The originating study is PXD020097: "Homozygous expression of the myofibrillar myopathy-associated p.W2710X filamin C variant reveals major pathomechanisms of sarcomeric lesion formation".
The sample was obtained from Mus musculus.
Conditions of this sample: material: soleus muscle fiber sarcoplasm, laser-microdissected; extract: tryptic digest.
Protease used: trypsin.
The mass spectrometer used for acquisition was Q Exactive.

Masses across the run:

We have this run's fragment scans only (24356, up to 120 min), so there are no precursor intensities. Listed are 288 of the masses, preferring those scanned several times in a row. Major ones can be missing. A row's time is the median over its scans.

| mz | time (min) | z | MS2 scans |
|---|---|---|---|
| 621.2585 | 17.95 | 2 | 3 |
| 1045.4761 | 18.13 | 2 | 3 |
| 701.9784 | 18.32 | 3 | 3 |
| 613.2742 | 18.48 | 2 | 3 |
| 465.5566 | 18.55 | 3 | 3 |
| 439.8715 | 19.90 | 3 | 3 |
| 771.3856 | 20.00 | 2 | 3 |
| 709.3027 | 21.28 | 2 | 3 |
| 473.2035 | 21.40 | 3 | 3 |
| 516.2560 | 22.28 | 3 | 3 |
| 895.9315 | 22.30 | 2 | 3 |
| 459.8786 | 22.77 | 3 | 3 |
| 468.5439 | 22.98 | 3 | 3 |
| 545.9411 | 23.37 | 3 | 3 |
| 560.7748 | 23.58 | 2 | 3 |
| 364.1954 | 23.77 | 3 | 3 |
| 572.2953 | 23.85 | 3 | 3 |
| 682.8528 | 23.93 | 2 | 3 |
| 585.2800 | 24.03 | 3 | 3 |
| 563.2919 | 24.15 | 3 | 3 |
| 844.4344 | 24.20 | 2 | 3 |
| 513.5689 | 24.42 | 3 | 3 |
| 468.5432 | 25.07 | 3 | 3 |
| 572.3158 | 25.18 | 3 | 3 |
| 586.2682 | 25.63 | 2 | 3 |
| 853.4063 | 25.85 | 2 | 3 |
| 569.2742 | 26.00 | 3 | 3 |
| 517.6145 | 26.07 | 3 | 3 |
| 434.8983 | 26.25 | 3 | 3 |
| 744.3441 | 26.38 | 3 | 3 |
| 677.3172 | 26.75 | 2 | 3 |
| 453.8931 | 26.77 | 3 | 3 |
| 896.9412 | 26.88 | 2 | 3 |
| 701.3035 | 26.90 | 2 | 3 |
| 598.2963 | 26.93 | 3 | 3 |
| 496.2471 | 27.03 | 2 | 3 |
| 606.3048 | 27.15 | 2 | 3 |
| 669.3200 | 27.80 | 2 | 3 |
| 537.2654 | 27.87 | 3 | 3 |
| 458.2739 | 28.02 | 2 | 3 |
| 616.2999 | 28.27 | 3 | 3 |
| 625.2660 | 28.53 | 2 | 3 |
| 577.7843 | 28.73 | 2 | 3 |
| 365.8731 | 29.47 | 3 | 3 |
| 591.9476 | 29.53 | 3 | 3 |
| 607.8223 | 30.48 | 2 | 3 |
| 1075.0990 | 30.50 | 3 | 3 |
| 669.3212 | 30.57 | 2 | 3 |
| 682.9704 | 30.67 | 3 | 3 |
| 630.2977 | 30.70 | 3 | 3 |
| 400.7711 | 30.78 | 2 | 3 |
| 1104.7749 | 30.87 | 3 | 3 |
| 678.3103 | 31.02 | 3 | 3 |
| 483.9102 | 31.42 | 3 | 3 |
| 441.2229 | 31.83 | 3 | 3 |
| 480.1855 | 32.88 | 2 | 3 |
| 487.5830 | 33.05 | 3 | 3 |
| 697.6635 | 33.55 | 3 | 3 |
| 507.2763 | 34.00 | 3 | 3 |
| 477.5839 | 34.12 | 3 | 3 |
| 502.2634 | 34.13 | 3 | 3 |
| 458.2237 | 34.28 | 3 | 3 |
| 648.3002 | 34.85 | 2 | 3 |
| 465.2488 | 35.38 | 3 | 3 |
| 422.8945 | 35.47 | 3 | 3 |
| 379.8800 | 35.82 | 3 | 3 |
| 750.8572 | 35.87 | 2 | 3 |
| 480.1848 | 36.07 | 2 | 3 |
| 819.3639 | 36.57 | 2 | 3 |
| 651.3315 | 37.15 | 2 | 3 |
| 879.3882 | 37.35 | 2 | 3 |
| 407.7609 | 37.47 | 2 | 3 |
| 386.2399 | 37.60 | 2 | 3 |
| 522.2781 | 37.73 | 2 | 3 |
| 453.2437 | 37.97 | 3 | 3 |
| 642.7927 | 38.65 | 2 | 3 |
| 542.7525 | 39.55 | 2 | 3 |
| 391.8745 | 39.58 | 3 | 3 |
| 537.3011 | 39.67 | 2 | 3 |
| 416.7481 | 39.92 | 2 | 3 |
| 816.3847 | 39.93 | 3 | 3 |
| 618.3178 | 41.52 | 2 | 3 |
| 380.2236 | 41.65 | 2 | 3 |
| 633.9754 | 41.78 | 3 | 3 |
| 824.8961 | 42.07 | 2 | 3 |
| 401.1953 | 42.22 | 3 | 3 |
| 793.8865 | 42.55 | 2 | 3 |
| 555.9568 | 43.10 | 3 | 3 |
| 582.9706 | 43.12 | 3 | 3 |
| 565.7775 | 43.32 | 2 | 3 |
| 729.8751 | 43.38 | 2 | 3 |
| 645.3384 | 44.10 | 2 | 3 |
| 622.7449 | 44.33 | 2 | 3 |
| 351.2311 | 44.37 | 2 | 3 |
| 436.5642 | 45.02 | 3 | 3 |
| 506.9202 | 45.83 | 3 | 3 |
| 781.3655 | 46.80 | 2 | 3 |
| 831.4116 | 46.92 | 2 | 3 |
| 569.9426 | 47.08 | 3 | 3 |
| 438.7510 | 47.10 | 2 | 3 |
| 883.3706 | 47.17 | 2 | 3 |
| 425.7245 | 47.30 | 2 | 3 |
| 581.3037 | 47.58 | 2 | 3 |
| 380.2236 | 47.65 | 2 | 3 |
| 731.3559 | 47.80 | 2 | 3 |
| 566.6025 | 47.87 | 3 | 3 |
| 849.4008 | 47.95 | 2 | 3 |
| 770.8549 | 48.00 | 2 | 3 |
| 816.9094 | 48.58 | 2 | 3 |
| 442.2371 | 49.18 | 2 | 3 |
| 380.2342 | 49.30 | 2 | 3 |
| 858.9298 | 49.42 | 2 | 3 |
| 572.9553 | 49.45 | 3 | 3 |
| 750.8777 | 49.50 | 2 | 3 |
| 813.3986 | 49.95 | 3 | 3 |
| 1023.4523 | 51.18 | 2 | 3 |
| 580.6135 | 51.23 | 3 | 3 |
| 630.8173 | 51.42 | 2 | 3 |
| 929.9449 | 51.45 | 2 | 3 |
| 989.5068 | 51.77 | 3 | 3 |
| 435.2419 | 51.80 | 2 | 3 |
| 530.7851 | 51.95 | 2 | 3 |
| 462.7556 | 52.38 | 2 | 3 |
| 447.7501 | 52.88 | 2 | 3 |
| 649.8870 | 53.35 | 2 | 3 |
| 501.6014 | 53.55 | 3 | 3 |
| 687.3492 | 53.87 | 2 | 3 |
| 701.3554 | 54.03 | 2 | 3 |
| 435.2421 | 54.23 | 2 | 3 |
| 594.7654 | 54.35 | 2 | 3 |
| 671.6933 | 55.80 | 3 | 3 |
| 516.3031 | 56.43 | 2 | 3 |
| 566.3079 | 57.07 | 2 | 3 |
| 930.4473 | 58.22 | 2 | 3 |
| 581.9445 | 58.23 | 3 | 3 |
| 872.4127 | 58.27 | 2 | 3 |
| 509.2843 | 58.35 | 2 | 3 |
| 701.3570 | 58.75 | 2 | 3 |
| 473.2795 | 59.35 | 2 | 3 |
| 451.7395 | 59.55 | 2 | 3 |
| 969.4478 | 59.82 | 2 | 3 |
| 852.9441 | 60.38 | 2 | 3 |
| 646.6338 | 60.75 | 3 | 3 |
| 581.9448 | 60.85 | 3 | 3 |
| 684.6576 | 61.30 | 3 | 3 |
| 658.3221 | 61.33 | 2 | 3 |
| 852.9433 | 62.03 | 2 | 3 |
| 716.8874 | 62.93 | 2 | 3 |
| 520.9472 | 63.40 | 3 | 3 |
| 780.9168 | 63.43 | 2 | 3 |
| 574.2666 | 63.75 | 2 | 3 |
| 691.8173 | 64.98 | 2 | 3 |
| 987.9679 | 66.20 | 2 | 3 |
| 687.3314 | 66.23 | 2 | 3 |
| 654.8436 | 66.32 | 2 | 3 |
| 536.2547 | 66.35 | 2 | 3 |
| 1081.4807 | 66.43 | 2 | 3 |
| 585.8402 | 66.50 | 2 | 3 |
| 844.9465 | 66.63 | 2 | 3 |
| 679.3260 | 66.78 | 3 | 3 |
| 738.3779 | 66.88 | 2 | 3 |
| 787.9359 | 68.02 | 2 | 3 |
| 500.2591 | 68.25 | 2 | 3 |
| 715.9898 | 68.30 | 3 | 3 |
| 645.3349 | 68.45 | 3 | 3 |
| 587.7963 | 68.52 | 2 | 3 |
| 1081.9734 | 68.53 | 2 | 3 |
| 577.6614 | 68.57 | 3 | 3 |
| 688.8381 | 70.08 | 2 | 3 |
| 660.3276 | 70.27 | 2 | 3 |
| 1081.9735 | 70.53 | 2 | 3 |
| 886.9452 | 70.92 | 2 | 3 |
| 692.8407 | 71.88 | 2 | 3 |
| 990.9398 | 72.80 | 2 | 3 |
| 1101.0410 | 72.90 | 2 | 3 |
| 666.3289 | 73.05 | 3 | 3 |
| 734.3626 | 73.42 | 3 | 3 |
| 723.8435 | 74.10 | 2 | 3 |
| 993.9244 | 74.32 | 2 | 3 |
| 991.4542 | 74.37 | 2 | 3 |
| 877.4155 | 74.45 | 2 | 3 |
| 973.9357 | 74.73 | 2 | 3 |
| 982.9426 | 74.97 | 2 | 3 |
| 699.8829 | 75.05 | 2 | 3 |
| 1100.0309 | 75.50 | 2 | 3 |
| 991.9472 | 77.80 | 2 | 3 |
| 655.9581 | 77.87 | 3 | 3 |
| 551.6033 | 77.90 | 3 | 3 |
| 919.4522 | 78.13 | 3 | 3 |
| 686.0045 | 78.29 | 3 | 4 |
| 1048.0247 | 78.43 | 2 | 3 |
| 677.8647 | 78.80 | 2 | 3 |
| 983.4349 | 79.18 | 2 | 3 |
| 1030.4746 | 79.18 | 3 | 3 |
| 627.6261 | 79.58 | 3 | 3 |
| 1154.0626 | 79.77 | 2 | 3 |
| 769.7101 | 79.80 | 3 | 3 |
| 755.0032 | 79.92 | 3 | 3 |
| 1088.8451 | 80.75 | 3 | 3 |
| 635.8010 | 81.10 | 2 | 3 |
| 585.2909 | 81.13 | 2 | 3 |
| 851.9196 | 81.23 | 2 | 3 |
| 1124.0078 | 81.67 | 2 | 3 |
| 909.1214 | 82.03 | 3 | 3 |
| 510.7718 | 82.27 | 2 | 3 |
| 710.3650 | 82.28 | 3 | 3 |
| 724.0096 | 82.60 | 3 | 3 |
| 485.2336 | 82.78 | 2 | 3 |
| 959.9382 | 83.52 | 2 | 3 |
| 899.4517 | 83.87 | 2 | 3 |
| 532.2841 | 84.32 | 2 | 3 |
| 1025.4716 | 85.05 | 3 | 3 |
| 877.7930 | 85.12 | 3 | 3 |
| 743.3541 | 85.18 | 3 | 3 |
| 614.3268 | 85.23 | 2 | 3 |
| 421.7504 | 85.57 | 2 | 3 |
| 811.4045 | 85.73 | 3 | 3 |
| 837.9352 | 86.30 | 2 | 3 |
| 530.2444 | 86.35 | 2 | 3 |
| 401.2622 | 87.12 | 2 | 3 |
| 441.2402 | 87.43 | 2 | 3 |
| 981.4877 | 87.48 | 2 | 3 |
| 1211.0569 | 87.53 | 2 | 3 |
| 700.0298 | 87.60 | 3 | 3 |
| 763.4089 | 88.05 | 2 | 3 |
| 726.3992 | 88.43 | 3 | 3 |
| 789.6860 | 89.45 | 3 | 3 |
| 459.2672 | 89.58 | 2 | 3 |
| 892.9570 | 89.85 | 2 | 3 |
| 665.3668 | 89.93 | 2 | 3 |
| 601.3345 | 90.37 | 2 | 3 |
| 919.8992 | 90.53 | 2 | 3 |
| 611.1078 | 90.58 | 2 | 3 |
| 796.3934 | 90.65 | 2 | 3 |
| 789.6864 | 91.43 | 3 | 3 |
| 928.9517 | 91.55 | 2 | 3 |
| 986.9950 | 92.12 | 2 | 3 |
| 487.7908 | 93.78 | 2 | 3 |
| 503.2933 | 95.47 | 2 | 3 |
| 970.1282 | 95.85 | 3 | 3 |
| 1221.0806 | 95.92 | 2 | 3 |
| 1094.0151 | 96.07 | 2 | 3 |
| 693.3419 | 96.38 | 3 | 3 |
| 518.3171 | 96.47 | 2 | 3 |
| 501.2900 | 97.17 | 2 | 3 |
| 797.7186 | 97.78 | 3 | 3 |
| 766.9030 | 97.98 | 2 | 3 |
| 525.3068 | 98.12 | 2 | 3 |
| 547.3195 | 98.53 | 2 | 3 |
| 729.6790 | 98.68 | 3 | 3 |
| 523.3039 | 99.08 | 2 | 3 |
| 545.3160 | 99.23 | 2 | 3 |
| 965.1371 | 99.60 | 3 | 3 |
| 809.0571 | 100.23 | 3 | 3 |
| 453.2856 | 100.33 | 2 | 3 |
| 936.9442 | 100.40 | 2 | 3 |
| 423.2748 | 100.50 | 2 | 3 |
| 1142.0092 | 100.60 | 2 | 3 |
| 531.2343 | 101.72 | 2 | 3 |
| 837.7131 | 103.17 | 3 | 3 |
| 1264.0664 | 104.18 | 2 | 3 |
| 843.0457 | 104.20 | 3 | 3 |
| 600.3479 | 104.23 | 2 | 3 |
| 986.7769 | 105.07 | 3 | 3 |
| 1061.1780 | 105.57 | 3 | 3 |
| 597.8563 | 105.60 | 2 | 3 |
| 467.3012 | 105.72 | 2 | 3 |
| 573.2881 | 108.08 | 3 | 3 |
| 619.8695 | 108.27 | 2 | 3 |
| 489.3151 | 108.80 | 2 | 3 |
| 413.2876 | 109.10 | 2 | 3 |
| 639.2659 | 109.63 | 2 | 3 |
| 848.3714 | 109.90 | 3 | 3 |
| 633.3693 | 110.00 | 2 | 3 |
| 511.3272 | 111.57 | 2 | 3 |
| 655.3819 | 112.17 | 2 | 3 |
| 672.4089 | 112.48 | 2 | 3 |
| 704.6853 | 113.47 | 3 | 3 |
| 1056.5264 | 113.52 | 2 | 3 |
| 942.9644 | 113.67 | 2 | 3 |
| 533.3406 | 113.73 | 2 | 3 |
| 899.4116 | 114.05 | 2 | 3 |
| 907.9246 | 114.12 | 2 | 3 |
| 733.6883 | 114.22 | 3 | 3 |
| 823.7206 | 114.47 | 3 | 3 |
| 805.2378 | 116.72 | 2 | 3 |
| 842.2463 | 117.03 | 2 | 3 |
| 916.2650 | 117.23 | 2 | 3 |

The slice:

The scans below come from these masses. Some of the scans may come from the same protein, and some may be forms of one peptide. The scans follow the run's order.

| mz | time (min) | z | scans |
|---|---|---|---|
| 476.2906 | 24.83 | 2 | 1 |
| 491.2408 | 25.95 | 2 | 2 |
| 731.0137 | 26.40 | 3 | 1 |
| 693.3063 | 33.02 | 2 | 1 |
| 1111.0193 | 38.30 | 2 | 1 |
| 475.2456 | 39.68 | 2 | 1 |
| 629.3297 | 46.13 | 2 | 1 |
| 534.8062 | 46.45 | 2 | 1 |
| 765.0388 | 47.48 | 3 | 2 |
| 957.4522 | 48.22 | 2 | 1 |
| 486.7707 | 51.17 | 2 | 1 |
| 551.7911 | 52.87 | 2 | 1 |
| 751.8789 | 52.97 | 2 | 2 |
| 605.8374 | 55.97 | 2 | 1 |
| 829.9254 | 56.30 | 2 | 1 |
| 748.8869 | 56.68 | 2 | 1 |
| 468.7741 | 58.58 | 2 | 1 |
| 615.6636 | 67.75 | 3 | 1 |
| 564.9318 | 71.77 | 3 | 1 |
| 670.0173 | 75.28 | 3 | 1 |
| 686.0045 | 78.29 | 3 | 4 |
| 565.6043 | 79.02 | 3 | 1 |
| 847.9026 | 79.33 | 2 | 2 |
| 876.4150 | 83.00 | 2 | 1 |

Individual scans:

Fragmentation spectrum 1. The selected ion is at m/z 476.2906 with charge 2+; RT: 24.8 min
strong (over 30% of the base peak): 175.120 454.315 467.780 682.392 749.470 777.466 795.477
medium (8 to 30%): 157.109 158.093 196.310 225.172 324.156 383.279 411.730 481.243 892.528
Candidate: RIIAPPER
Chance of being right: 99%
From: Capping protein inhibiting regulator of actin like (Cracdl, E9Q3M9)
Labelled peaks:
175.12: y(1)
682.39: y(6)
795.48: y(7)
383.28: b(3)
454.32: b(4)
777.47: b(7)
157.11: y(1)-H2O
158.09: y(1)-NH3
481.24: y(4)-NH3
749.47: a(7)
467.78: parent-NH3++
324.16: int. PPE

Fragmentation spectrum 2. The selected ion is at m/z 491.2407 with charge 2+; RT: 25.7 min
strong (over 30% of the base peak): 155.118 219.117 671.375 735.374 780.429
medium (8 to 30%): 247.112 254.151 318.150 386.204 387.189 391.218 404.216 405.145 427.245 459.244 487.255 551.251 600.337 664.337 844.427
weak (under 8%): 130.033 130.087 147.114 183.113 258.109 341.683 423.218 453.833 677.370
Candidate: M(+15.99)VALM(+15.99)QEK
Chance of being right: 99%
From: Myosin-1 (Myh1, Q5SX40) (or a close relative)
Labelled peaks:
147.11: y(1)
404.22: y(3)
551.25: y(4)
664.34: y(5)
735.37: y(6)
247.11: b(2)
318.15: b(3)
130.09: y(1)-NH3
386.20: y(3)-H2O
387.19: y(3)-NH3
487.26: y(4)-CH4SO
600.34: y(5)-CH4SO
671.38: y(6)-CH4SO
183.11: b(2)-CH4SO
254.15: b(3)-CH4SO
219.12: a(2)
459.24: parent-CH4SO++
258.11: int. QE
405.15: int. M(+15.99)QE

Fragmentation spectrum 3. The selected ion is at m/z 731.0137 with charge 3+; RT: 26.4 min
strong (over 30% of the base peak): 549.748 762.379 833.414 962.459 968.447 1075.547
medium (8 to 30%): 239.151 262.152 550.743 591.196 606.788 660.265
Candidate: QKYEETHAELEASQK(+27.99)ESR
Chance of being right: 40%
From: Myosin-1 (Myh1, Q5SX40), if the peptide is right
Labelled peaks:
262.15: y(2)
762.38: y(6)
833.41: y(7)
962.46: y(8)
1075.55: y(9)
239.15: b(2)-H2O
549.75: b(9)-H2O++
606.79: b(10)-NH3++

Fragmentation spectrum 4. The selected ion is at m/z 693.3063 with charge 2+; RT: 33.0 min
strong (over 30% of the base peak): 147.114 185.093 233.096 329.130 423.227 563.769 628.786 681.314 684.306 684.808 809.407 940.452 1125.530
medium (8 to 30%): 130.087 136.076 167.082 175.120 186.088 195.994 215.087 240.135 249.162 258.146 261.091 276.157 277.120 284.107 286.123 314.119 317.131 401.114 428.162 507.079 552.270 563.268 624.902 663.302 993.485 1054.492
Candidate: EMANMKEEFEK
Chance of being right: 99%
From: Myosin-1 (Myh1, Q5SX40)
Labelled peaks:
147.11: y(1)
276.16: y(2)
423.23: y(3)
552.27: y(4)
681.31: y(5)
809.41: y(6)
940.45: y(7)
1054.49: y(8)
1125.53: y(9)
563.27: y(9)++
628.79: y(10)++
261.09: b(2)
130.09: y(1)-NH3
258.15: y(2)-H2O
663.30: y(5)-H2O
314.12: b(3)-H2O
428.16: b(4)-H2O
233.10: a(2)
684.31: parent-H2O++
186.09: int. AN
277.12: int. EF
317.13: int. MAN
684.81: parent-H2O++ 13C

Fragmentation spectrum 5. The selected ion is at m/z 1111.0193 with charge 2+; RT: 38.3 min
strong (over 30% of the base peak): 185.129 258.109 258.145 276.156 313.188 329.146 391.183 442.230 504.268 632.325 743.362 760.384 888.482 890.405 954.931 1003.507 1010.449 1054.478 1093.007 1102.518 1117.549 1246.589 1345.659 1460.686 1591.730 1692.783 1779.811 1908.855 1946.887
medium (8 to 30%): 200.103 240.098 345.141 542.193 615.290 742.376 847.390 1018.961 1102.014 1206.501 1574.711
Candidate: LAQESTMDVENDKQQLDEK
Chance of being right: 99%
From: Myosin-1 (Myh1, Q5SX40)
Labelled peaks:
276.16: y(2)
391.18: y(3)
504.27: y(4)
632.33: y(5)
760.38: y(6)
888.48: y(7)
1003.51: y(8)
1117.55: y(9)
1246.59: y(10)
1345.66: y(11)
1460.69: y(12)
1591.73: y(13)
1692.78: y(14)
1779.81: y(15)
890.41: y(15)++
1908.86: y(16)
954.93: y(16)++
1018.96: y(17)++
1054.48: y(18)++
185.13: b(2)
313.19: b(3)
442.23: b(4)
258.15: y(2)-H2O
742.38: y(6)-H2O
743.36: y(6)-NH3
1574.71: y(13)-NH3
1010.45: y(17)-NH3++
1102.01: parent-H2O++
200.10: int. AQ
240.10: int. QE-H2O
258.11: int. QE
329.15: int. AQE
345.14: int. QES

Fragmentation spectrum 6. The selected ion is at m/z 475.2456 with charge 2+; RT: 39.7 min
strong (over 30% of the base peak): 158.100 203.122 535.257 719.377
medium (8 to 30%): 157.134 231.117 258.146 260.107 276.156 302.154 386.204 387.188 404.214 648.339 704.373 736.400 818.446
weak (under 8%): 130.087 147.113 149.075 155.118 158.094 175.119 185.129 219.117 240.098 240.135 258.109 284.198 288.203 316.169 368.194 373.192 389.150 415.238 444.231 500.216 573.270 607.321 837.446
Candidate: MVALMQEK
Chance of being right: 99%
From: Myosin-1 (Myh1, Q5SX40) (or a close relative)
Labelled peaks:
147.11: y(1)
276.16: y(2)
404.21: y(3)
535.26: y(4)
648.34: y(5)
719.38: y(6)
818.45: y(7)
231.12: b(2)
302.15: b(3)
415.24: b(4)
130.09: y(1)-NH3
258.15: y(2)-H2O
386.20: y(3)-H2O
387.19: y(3)-NH3
203.12: a(2)
157.13: int. AL-CO
185.13: int. AL
240.10: int. QE-H2O
258.11: int. QE
260.11: int. MQ
284.20: int. VAL
316.17: int. ALM
373.19: int. LMQ
389.15: int. MQE
444.23: int. ALMQ

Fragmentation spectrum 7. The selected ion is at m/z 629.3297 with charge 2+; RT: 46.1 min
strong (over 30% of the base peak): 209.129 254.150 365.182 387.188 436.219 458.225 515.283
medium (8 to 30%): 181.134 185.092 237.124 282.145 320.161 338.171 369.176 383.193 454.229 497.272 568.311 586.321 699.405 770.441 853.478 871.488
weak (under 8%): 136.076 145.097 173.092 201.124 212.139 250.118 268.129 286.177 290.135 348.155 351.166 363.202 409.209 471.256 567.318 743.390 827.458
Candidate: unknown

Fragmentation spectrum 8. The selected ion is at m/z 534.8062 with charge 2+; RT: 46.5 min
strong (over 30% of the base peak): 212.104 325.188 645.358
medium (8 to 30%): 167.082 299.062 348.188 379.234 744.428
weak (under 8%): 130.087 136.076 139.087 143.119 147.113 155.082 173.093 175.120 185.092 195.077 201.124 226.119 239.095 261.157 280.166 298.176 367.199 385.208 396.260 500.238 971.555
Candidate: PNLVPSISNK
Chance of being right: 99%
From: Cytochrome c oxidase subunit 5B, mitochondrial (Cox5b, P19536)
Labelled peaks:
147.11: y(1)
261.16: y(2)
348.19: y(3)
645.36: y(6)
744.43: y(7)
971.56: y(9)
212.10: b(2)
325.19: b(3)
130.09: y(1)-NH3
195.08: b(2)-NH3
167.08: int. PS-H2O
185.09: int. PS
201.12: int. SI
280.17: int. PSI-H2O
298.18: int. PSI
385.21: int. PSIS

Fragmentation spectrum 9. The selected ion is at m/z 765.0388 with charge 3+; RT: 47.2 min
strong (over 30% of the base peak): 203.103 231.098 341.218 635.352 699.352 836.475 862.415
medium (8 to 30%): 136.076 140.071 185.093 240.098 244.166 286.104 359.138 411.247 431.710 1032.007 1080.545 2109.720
Candidate: TEGGTTVTVKDDQVYPM(+15.99)NPPK
Chance of being right: 90%
From: Myosin-1 (Myh1, Q5SX40)
Labelled peaks:
244.17: y(2)
341.22: y(3)
699.35: y(6)
862.42: y(7)
431.71: y(7)++
1032.01: y(19)++
231.10: b(2)
635.35: y(6)-CH4SO
203.10: a(2)
359.14: int. PM(+15.99)N
136.08: immonium Y

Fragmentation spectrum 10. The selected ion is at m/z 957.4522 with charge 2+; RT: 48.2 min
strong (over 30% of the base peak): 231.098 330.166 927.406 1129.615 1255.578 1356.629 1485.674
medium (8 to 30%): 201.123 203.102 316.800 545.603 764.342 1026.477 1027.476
Candidate: TEVVETTQVYTEEETR
Chance of being right: 99%
From: Plectin (Plec, Q9QXS1)
Labelled peaks:
764.34: y(6)
927.41: y(7)
1026.48: y(8)
1255.58: y(10)
1356.63: y(11)
1485.67: y(12)
231.10: b(2)
330.17: b(3)
203.10: a(2)
1027.48: y(8) 13C

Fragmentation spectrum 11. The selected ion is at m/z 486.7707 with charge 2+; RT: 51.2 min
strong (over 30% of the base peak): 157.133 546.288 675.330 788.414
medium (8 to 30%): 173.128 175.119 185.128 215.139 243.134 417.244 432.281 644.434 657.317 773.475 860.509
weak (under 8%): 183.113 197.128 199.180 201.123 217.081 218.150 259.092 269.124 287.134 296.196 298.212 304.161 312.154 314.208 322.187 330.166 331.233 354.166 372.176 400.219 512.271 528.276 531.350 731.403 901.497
Candidate: ALLEEIER
Chance of being right: 99%
From: Plectin (Plec, Q9QXS1) (or a close relative)
Labelled peaks:
175.12: y(1)
304.16: y(2)
417.24: y(3)
546.29: y(4)
675.33: y(5)
788.41: y(6)
901.50: y(7)
185.13: b(2)
298.21: b(3)
287.13: y(2)-NH3
400.22: y(3)-NH3
528.28: y(4)-H2O
657.32: y(5)-H2O
157.13: a(2)
215.14: int. LE-CO
243.13: int. LE
259.09: int. EE
354.17: int. LEE-H2O
372.18: int. LEE
Further peaks fit a co-eluting peptide: LSEIVTLAK, charge 2, m/z 487.30; its peaks: b(2) 201.12, y(2) 218.15, b(3) 330.17, y(3) 331.23, y(4) 432.28, y(5) 531.35, y(6) 644.43, y(7) 773.48, y(8) 860.51

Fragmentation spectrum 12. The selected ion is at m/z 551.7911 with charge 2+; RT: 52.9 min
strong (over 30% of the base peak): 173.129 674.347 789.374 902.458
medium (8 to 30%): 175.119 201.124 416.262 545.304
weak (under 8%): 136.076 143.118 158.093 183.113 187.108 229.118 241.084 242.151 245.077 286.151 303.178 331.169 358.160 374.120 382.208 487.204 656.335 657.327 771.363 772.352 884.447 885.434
Candidate: SILDEELQR
Chance of being right: 99%
From: Plectin (Plec, Q9QXS1)
Labelled peaks:
175.12: y(1)
303.18: y(2)
416.26: y(3)
545.30: y(4)
674.35: y(5)
789.37: y(6)
902.46: y(7)
201.12: b(2)
158.09: y(1)-NH3
286.15: y(2)-NH3
656.34: y(5)-H2O
657.33: y(5)-NH3
771.36: y(6)-H2O
772.35: y(6)-NH3
884.45: y(7)-H2O
885.43: y(7)-NH3
183.11: b(2)-H2O
173.13: a(2)
229.12: int. LD
242.15: int. LQ
245.08: int. DE
358.16: int. LDE
374.12: int. DEE
487.20: int. LDEE

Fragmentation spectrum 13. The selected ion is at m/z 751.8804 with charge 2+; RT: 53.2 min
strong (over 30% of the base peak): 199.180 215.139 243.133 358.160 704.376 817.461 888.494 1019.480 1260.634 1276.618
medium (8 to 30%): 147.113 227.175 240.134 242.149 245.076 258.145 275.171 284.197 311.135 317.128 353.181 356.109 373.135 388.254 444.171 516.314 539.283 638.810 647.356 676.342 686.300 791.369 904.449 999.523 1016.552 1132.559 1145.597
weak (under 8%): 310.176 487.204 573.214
Candidate: IEDEQALGMQLQK
Chance of being right: 99%
From: Myosin-1 (Myh1, Q5SX40) (or a close relative)
Labelled peaks:
147.11: y(1)
275.17: y(2)
388.25: y(3)
516.31: y(4)
647.36: y(5)
704.38: y(6)
817.46: y(7)
888.49: y(8)
1016.55: y(9)
1145.60: y(10)
1260.63: y(11)
243.13: b(2)
358.16: b(3)
487.20: b(4)
686.30: b(6)
258.15: y(2)-NH3
999.52: y(9)-NH3
215.14: a(2)
242.15: int. QL
245.08: int. ED
317.13: int. GMQ
373.14: int. DEQ
444.17: int. DEQA

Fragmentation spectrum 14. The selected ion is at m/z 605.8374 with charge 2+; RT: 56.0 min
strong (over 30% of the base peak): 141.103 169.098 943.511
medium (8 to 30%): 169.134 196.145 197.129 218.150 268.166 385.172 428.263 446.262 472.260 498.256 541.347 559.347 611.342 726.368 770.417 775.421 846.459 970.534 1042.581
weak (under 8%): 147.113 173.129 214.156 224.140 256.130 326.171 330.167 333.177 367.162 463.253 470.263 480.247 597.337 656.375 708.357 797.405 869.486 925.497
Candidate: APVPASELLDAK
Chance of being right: 99%
From: Plectin (Plec, Q9QXS1)
Labelled peaks:
147.11: y(1)
218.15: y(2)
333.18: y(3)
446.26: y(4)
559.35: y(5)
775.42: y(7)
846.46: y(8)
943.51: y(9)
472.26: y(9)++
1042.58: y(10)
169.10: b(2)
268.17: b(3)
925.50: y(9)-H2O
463.25: y(9)-H2O++
141.10: a(2)
169.13: int. PV-CO
197.13: int. PV
256.13: int. PAS
330.17: int. SEL
385.17: int. PASE
498.26: int. PASEL
611.34: int. PASELL

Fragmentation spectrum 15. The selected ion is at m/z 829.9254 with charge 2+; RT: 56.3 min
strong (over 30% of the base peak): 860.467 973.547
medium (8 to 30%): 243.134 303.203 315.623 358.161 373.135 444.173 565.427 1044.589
Candidate: IEDEQALGMQLQK(+27.99)K
Chance of being right: 35%
From: Myosin-1 (Myh1, Q5SX40) (or a close relative), if the peptide is right
Labelled peaks:
303.20: y(2)
860.47: y(7)
973.55: y(8)
1044.59: y(9)
243.13: b(2)
358.16: b(3)
373.14: int. DEQ
444.17: int. DEQA

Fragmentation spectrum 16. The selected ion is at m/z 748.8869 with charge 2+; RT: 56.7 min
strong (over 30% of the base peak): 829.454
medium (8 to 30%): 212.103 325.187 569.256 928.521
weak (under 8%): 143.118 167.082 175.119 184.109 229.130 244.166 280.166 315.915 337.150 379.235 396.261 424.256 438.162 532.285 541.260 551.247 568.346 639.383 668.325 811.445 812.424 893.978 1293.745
Candidate: EDPNLVPSISNK(+27.99)R
Chance of being right: 40%
From: Cytochrome c oxidase subunit 5B, mitochondrial (Cox5b, P19536), if the peptide is right
Labelled peaks:
175.12: y(1)
532.29: y(4)
829.45: y(7)
928.52: y(8)
569.26: b(5)
668.33: b(6)
811.45: y(7)-H2O
812.42: y(7)-NH3
438.16: b(4)-H2O
551.25: b(5)-H2O
541.26: a(5)
184.11: int. PN-CO
212.10: int. PN
325.19: int. PNL
424.26: int. PNLV

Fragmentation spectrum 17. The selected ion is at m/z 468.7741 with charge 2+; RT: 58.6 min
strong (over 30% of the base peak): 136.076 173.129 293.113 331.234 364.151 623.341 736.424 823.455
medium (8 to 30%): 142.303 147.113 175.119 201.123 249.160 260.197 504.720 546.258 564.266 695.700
Candidate: LSIYEALK
Chance of being right: 99%
From: Plectin (Plec, Q9QXS1)
Labelled peaks:
147.11: y(1)
260.20: y(2)
331.23: y(3)
623.34: y(5)
736.42: y(6)
823.46: y(7)
201.12: b(2)
173.13: a(2)
293.11: int. YE
364.15: int. YEA
136.08: immonium Y

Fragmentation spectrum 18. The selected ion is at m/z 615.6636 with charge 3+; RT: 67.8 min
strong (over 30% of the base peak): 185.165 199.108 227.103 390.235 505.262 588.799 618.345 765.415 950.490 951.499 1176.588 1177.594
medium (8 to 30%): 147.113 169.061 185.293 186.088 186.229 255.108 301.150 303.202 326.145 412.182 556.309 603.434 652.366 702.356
Candidate: VLNASAIPEGQFIDSK(+27.99)K
Chance of being right: 90%
From: Myosin-1 (Myh1, Q5SX40) (or a close relative)
Labelled peaks:
147.11: y(1)
303.20: y(2)
390.24: y(3)
505.26: y(4)
618.35: y(5)
765.42: y(6)
950.49: y(8)
1176.59: y(10)
588.80: y(10)++
556.31: b(6)
652.37: b(7)-NH3
185.17: a(2)
186.09: int. NA
199.11: int. PE-CO
227.10: int. PE
412.18: int. PEGQ
951.50: y(8) 13C
1177.59: y(10) 13C

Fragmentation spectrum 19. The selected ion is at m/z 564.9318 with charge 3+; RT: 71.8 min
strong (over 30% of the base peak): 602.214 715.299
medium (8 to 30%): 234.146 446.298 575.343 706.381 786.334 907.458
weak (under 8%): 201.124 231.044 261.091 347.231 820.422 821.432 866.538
Candidate: M(+15.99)EID(-18.01)DLASNMEVISK
Chance of being right: 40%
Not ruled out: M(+15.99)EIDD(-18.01)LASNMEVISK [40%]; M(+15.99)E(-18.01)IDDLASNMEVISK [10%]
From: Myosin-1 (Myh1, Q5SX40)
Labelled peaks, taking the likeliest candidate:
234.15: y(2)
347.23: y(3)
446.30: y(4)
575.34: y(5)
706.38: y(6)
820.42: y(7)
907.46: y(8)
602.21: b(5)
715.30: b(6)
786.33: b(7)
201.12: int. IS
261.09: int. ME
821.43: y(7) 13C

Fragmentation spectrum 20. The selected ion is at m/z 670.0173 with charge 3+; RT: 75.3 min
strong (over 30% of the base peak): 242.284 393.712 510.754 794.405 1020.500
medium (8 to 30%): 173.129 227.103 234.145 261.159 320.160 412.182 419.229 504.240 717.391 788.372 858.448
Candidate: YK(+27.99)VLNASAIPEGQFIDSK
Chance of being right: 30%
Not ruled out: (+27.99)-YKVLNASAIPEGQFIDSK [5%]
From: Myosin-1 (Myh1, Q5SX40) (or a close relative), if the peptide is right
Labelled peaks, taking the likeliest candidate:
234.15: y(2)
794.41: y(7)
1020.50: y(9)
510.75: y(9)++
320.16: b(2)
419.23: b(3)
717.39: b(6)
393.71: b(7)-H2O++
227.10: int. PE
261.16: int. FI
412.18: int. PEGQ

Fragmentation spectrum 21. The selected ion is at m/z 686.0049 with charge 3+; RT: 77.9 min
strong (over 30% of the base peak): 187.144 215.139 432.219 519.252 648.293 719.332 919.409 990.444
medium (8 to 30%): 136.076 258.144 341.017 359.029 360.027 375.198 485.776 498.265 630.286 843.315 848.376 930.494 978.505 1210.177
Candidate: TLAYLFSGAAAAAEAESGGGGGK
Chance of being right: 90%
From: Myosin-1 (Myh1, Q5SX40)
Labelled peaks:
375.20: y(5)
432.22: y(6)
519.25: y(7)
648.29: y(8)
719.33: y(9)
848.38: y(10)
919.41: y(11)
990.44: y(12)
215.14: b(2)
630.29: y(8)-H2O
187.14: a(2)
136.08: immonium Y

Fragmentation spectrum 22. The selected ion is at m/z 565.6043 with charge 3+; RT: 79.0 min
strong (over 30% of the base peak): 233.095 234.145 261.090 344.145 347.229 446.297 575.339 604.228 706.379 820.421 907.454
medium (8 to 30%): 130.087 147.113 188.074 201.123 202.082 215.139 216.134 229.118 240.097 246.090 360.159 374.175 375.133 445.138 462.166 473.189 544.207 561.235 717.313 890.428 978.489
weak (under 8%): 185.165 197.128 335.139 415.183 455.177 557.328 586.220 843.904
Candidate: MEIDDLASNMEVISK
Chance of being right: 99%
From: Myosin-1 (Myh1, Q5SX40)
Labelled peaks:
147.11: y(1)
234.15: y(2)
347.23: y(3)
446.30: y(4)
575.34: y(5)
706.38: y(6)
820.42: y(7)
907.45: y(8)
978.49: y(9)
261.09: b(2)
374.18: b(3)
604.23: b(5)
717.31: b(6)
130.09: y(1)-NH3
216.13: y(2)-H2O
215.14: y(4)-NH3++
557.33: y(5)-H2O
890.43: y(8)-NH3
586.22: b(5)-H2O
233.10: a(2)
201.12: int. IS
202.08: int. SN
229.12: int. ID
246.09: int. NM
344.15: int. IDD
360.16: int. MEV
375.13: int. NME
415.18: int. DDLA
462.17: int. SNME
473.19: int. EIDD

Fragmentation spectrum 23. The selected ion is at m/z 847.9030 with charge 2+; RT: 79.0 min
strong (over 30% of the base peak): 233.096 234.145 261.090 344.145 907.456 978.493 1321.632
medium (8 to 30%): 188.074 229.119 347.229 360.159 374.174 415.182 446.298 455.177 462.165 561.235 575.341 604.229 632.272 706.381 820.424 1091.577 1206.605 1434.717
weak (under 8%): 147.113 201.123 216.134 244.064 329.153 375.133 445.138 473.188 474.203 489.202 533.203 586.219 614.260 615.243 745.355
The same neutral mass as scan 22, at another charge and at about the same time. Recurring here: scan 22's y(2), y(3), y(4), y(5), y(6), y(7), y(8) and y(9).
Candidate: MEIDDLASNMEVISK
Chance of being right: 99%
From: Myosin-1 (Myh1, Q5SX40)
Labelled peaks:
147.11: y(1)
234.15: y(2)
347.23: y(3)
446.30: y(4)
575.34: y(5)
706.38: y(6)
820.42: y(7)
907.46: y(8)
978.49: y(9)
1091.58: y(10)
1206.61: y(11)
1321.63: y(12)
1434.72: y(13)
261.09: b(2)
374.17: b(3)
489.20: b(4)
604.23: b(5)
216.13: y(2)-H2O
586.22: b(5)-H2O
233.10: a(2)
201.12: int. IS
229.12: int. ID
344.15: int. IDD
360.16: int. MEV
375.13: int. NME
415.18: int. DDLA
462.17: int. SNME
473.19: int. EIDD
474.20: int. NMEV

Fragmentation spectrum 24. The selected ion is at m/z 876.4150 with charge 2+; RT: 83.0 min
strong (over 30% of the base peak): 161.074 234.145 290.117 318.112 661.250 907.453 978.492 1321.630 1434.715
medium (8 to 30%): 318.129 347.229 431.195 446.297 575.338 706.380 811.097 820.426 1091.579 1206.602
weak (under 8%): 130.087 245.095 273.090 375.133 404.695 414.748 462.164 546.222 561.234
Against scan 23, the neutral mass is about 57.02 Da heavier. Shared peaks include that scan's y(6), y(7), y(8), y(9), y(10), y(11), y(12) and y(13). Shifted by that mass: that scan's b(2) to 318.11, b(3) to 431.20, b(4) to 546.22, b(5) to 661.25.
Candidate: (+57.02)-MEIDDLASNMEVISK
Chance of being right: 65%
Not ruled out: M(+57.02)EIDDLASNMEVISK [5%]; ME(+57.02)IDDLASNMEVISK [5%]
From: Myosin-1 (Myh1, Q5SX40), if the peptide is right
Labelled peaks, taking the likeliest candidate:
234.15: y(2)
347.23: y(3)
446.30: y(4)
575.34: y(5)
706.38: y(6)
820.43: y(7)
907.45: y(8)
978.49: y(9)
1091.58: y(10)
1206.60: y(11)
1321.63: y(12)
1434.72: y(13)
318.11: b(2)
431.20: b(3)
546.22: b(4)
661.25: b(5)
130.09: y(1)-NH3
161.07: a(1)
290.12: a(2)
375.13: int. NME
462.16: int. SNME

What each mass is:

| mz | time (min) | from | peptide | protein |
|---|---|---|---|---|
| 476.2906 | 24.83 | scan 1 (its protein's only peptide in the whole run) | RIIAPPER | Cracdl (rests on one peptide) |
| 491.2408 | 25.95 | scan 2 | M(+15.99)VALM(+15.99)QEK | Myh1 (or a close relative) |
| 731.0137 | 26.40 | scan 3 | QKYEETHAELEASQK(+27.99)ESR (only a guess) | Myh1, if the peptide is right |
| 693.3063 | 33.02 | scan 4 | EMANMKEEFEK | Myh1 |
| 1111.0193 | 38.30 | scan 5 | LAQESTMDVENDKQQLDEK | Myh1 |
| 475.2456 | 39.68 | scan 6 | MVALMQEK | Myh1 (or a close relative) |
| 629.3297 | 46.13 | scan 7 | no label | - |
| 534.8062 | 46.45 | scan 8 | PNLVPSISNK | Cox5b |
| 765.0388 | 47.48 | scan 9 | TEGGTTVTVKDDQVYPM(+15.99)NPPK | Myh1 |
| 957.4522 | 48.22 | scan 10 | TEVVETTQVYTEEETR | Plec |
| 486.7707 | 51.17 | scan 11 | ALLEEIER | Plec (or a close relative) |
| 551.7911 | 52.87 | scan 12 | SILDEELQR | Plec |
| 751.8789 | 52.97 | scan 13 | IEDEQALGMQLQK | Myh1 (or a close relative) |
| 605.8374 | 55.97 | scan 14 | APVPASELLDAK | Plec |
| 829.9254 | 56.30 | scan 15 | IEDEQALGMQLQK(+27.99)K (only a guess) | Myh1 (or a close relative), if the peptide is right |
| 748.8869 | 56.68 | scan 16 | EDPNLVPSISNK(+27.99)R (only a guess) | Cox5b, if the peptide is right |
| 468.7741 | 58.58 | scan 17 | LSIYEALK | Plec |
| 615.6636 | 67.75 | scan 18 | VLNASAIPEGQFIDSK(+27.99)K | Myh1 (or a close relative) |
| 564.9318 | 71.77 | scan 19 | M(+15.99)EID(-18.01)DLASNMEVISK (site uncertain) | Myh1 |
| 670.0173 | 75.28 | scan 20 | YK(+27.99)VLNASAIPEGQFIDSK (only a guess) | Myh1 (or a close relative), if the peptide is right |
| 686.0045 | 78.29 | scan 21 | TLAYLFSGAAAAAEAESGGGGGK | Myh1 |
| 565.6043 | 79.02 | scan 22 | MEIDDLASNMEVISK | Myh1 |
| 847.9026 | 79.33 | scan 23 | MEIDDLASNMEVISK | Myh1 |
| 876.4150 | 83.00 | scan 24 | (+57.02)-MEIDDLASNMEVISK (uncertain) | Myh1, if the peptide is right |

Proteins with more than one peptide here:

- Scans 2, 4, 5, 6, 9, 13, 18, 19, 21, 22 and 23: 8 peptides of Myosin-1 (Myh1, Q5SX40). These scans cover residues 64-84, 619-641, 731-747, 855-865, 884-891, 1068-1086, 1101-1113 and 1233-1247 of its 1942 residues. 3 of the peptides could also come from a close relative. Scans 3, 15, 20 and 24 may belong here too.
- Scans 10, 11, 12, 14 and 17: 5 peptides of Plectin (Plec, Q9QXS1). These scans cover residues 1398-1405, 2348-2356, 3182-3189, 3454-3465 and 3693-3708 of its 4691 residues. 1 of the peptides could also come from a close relative.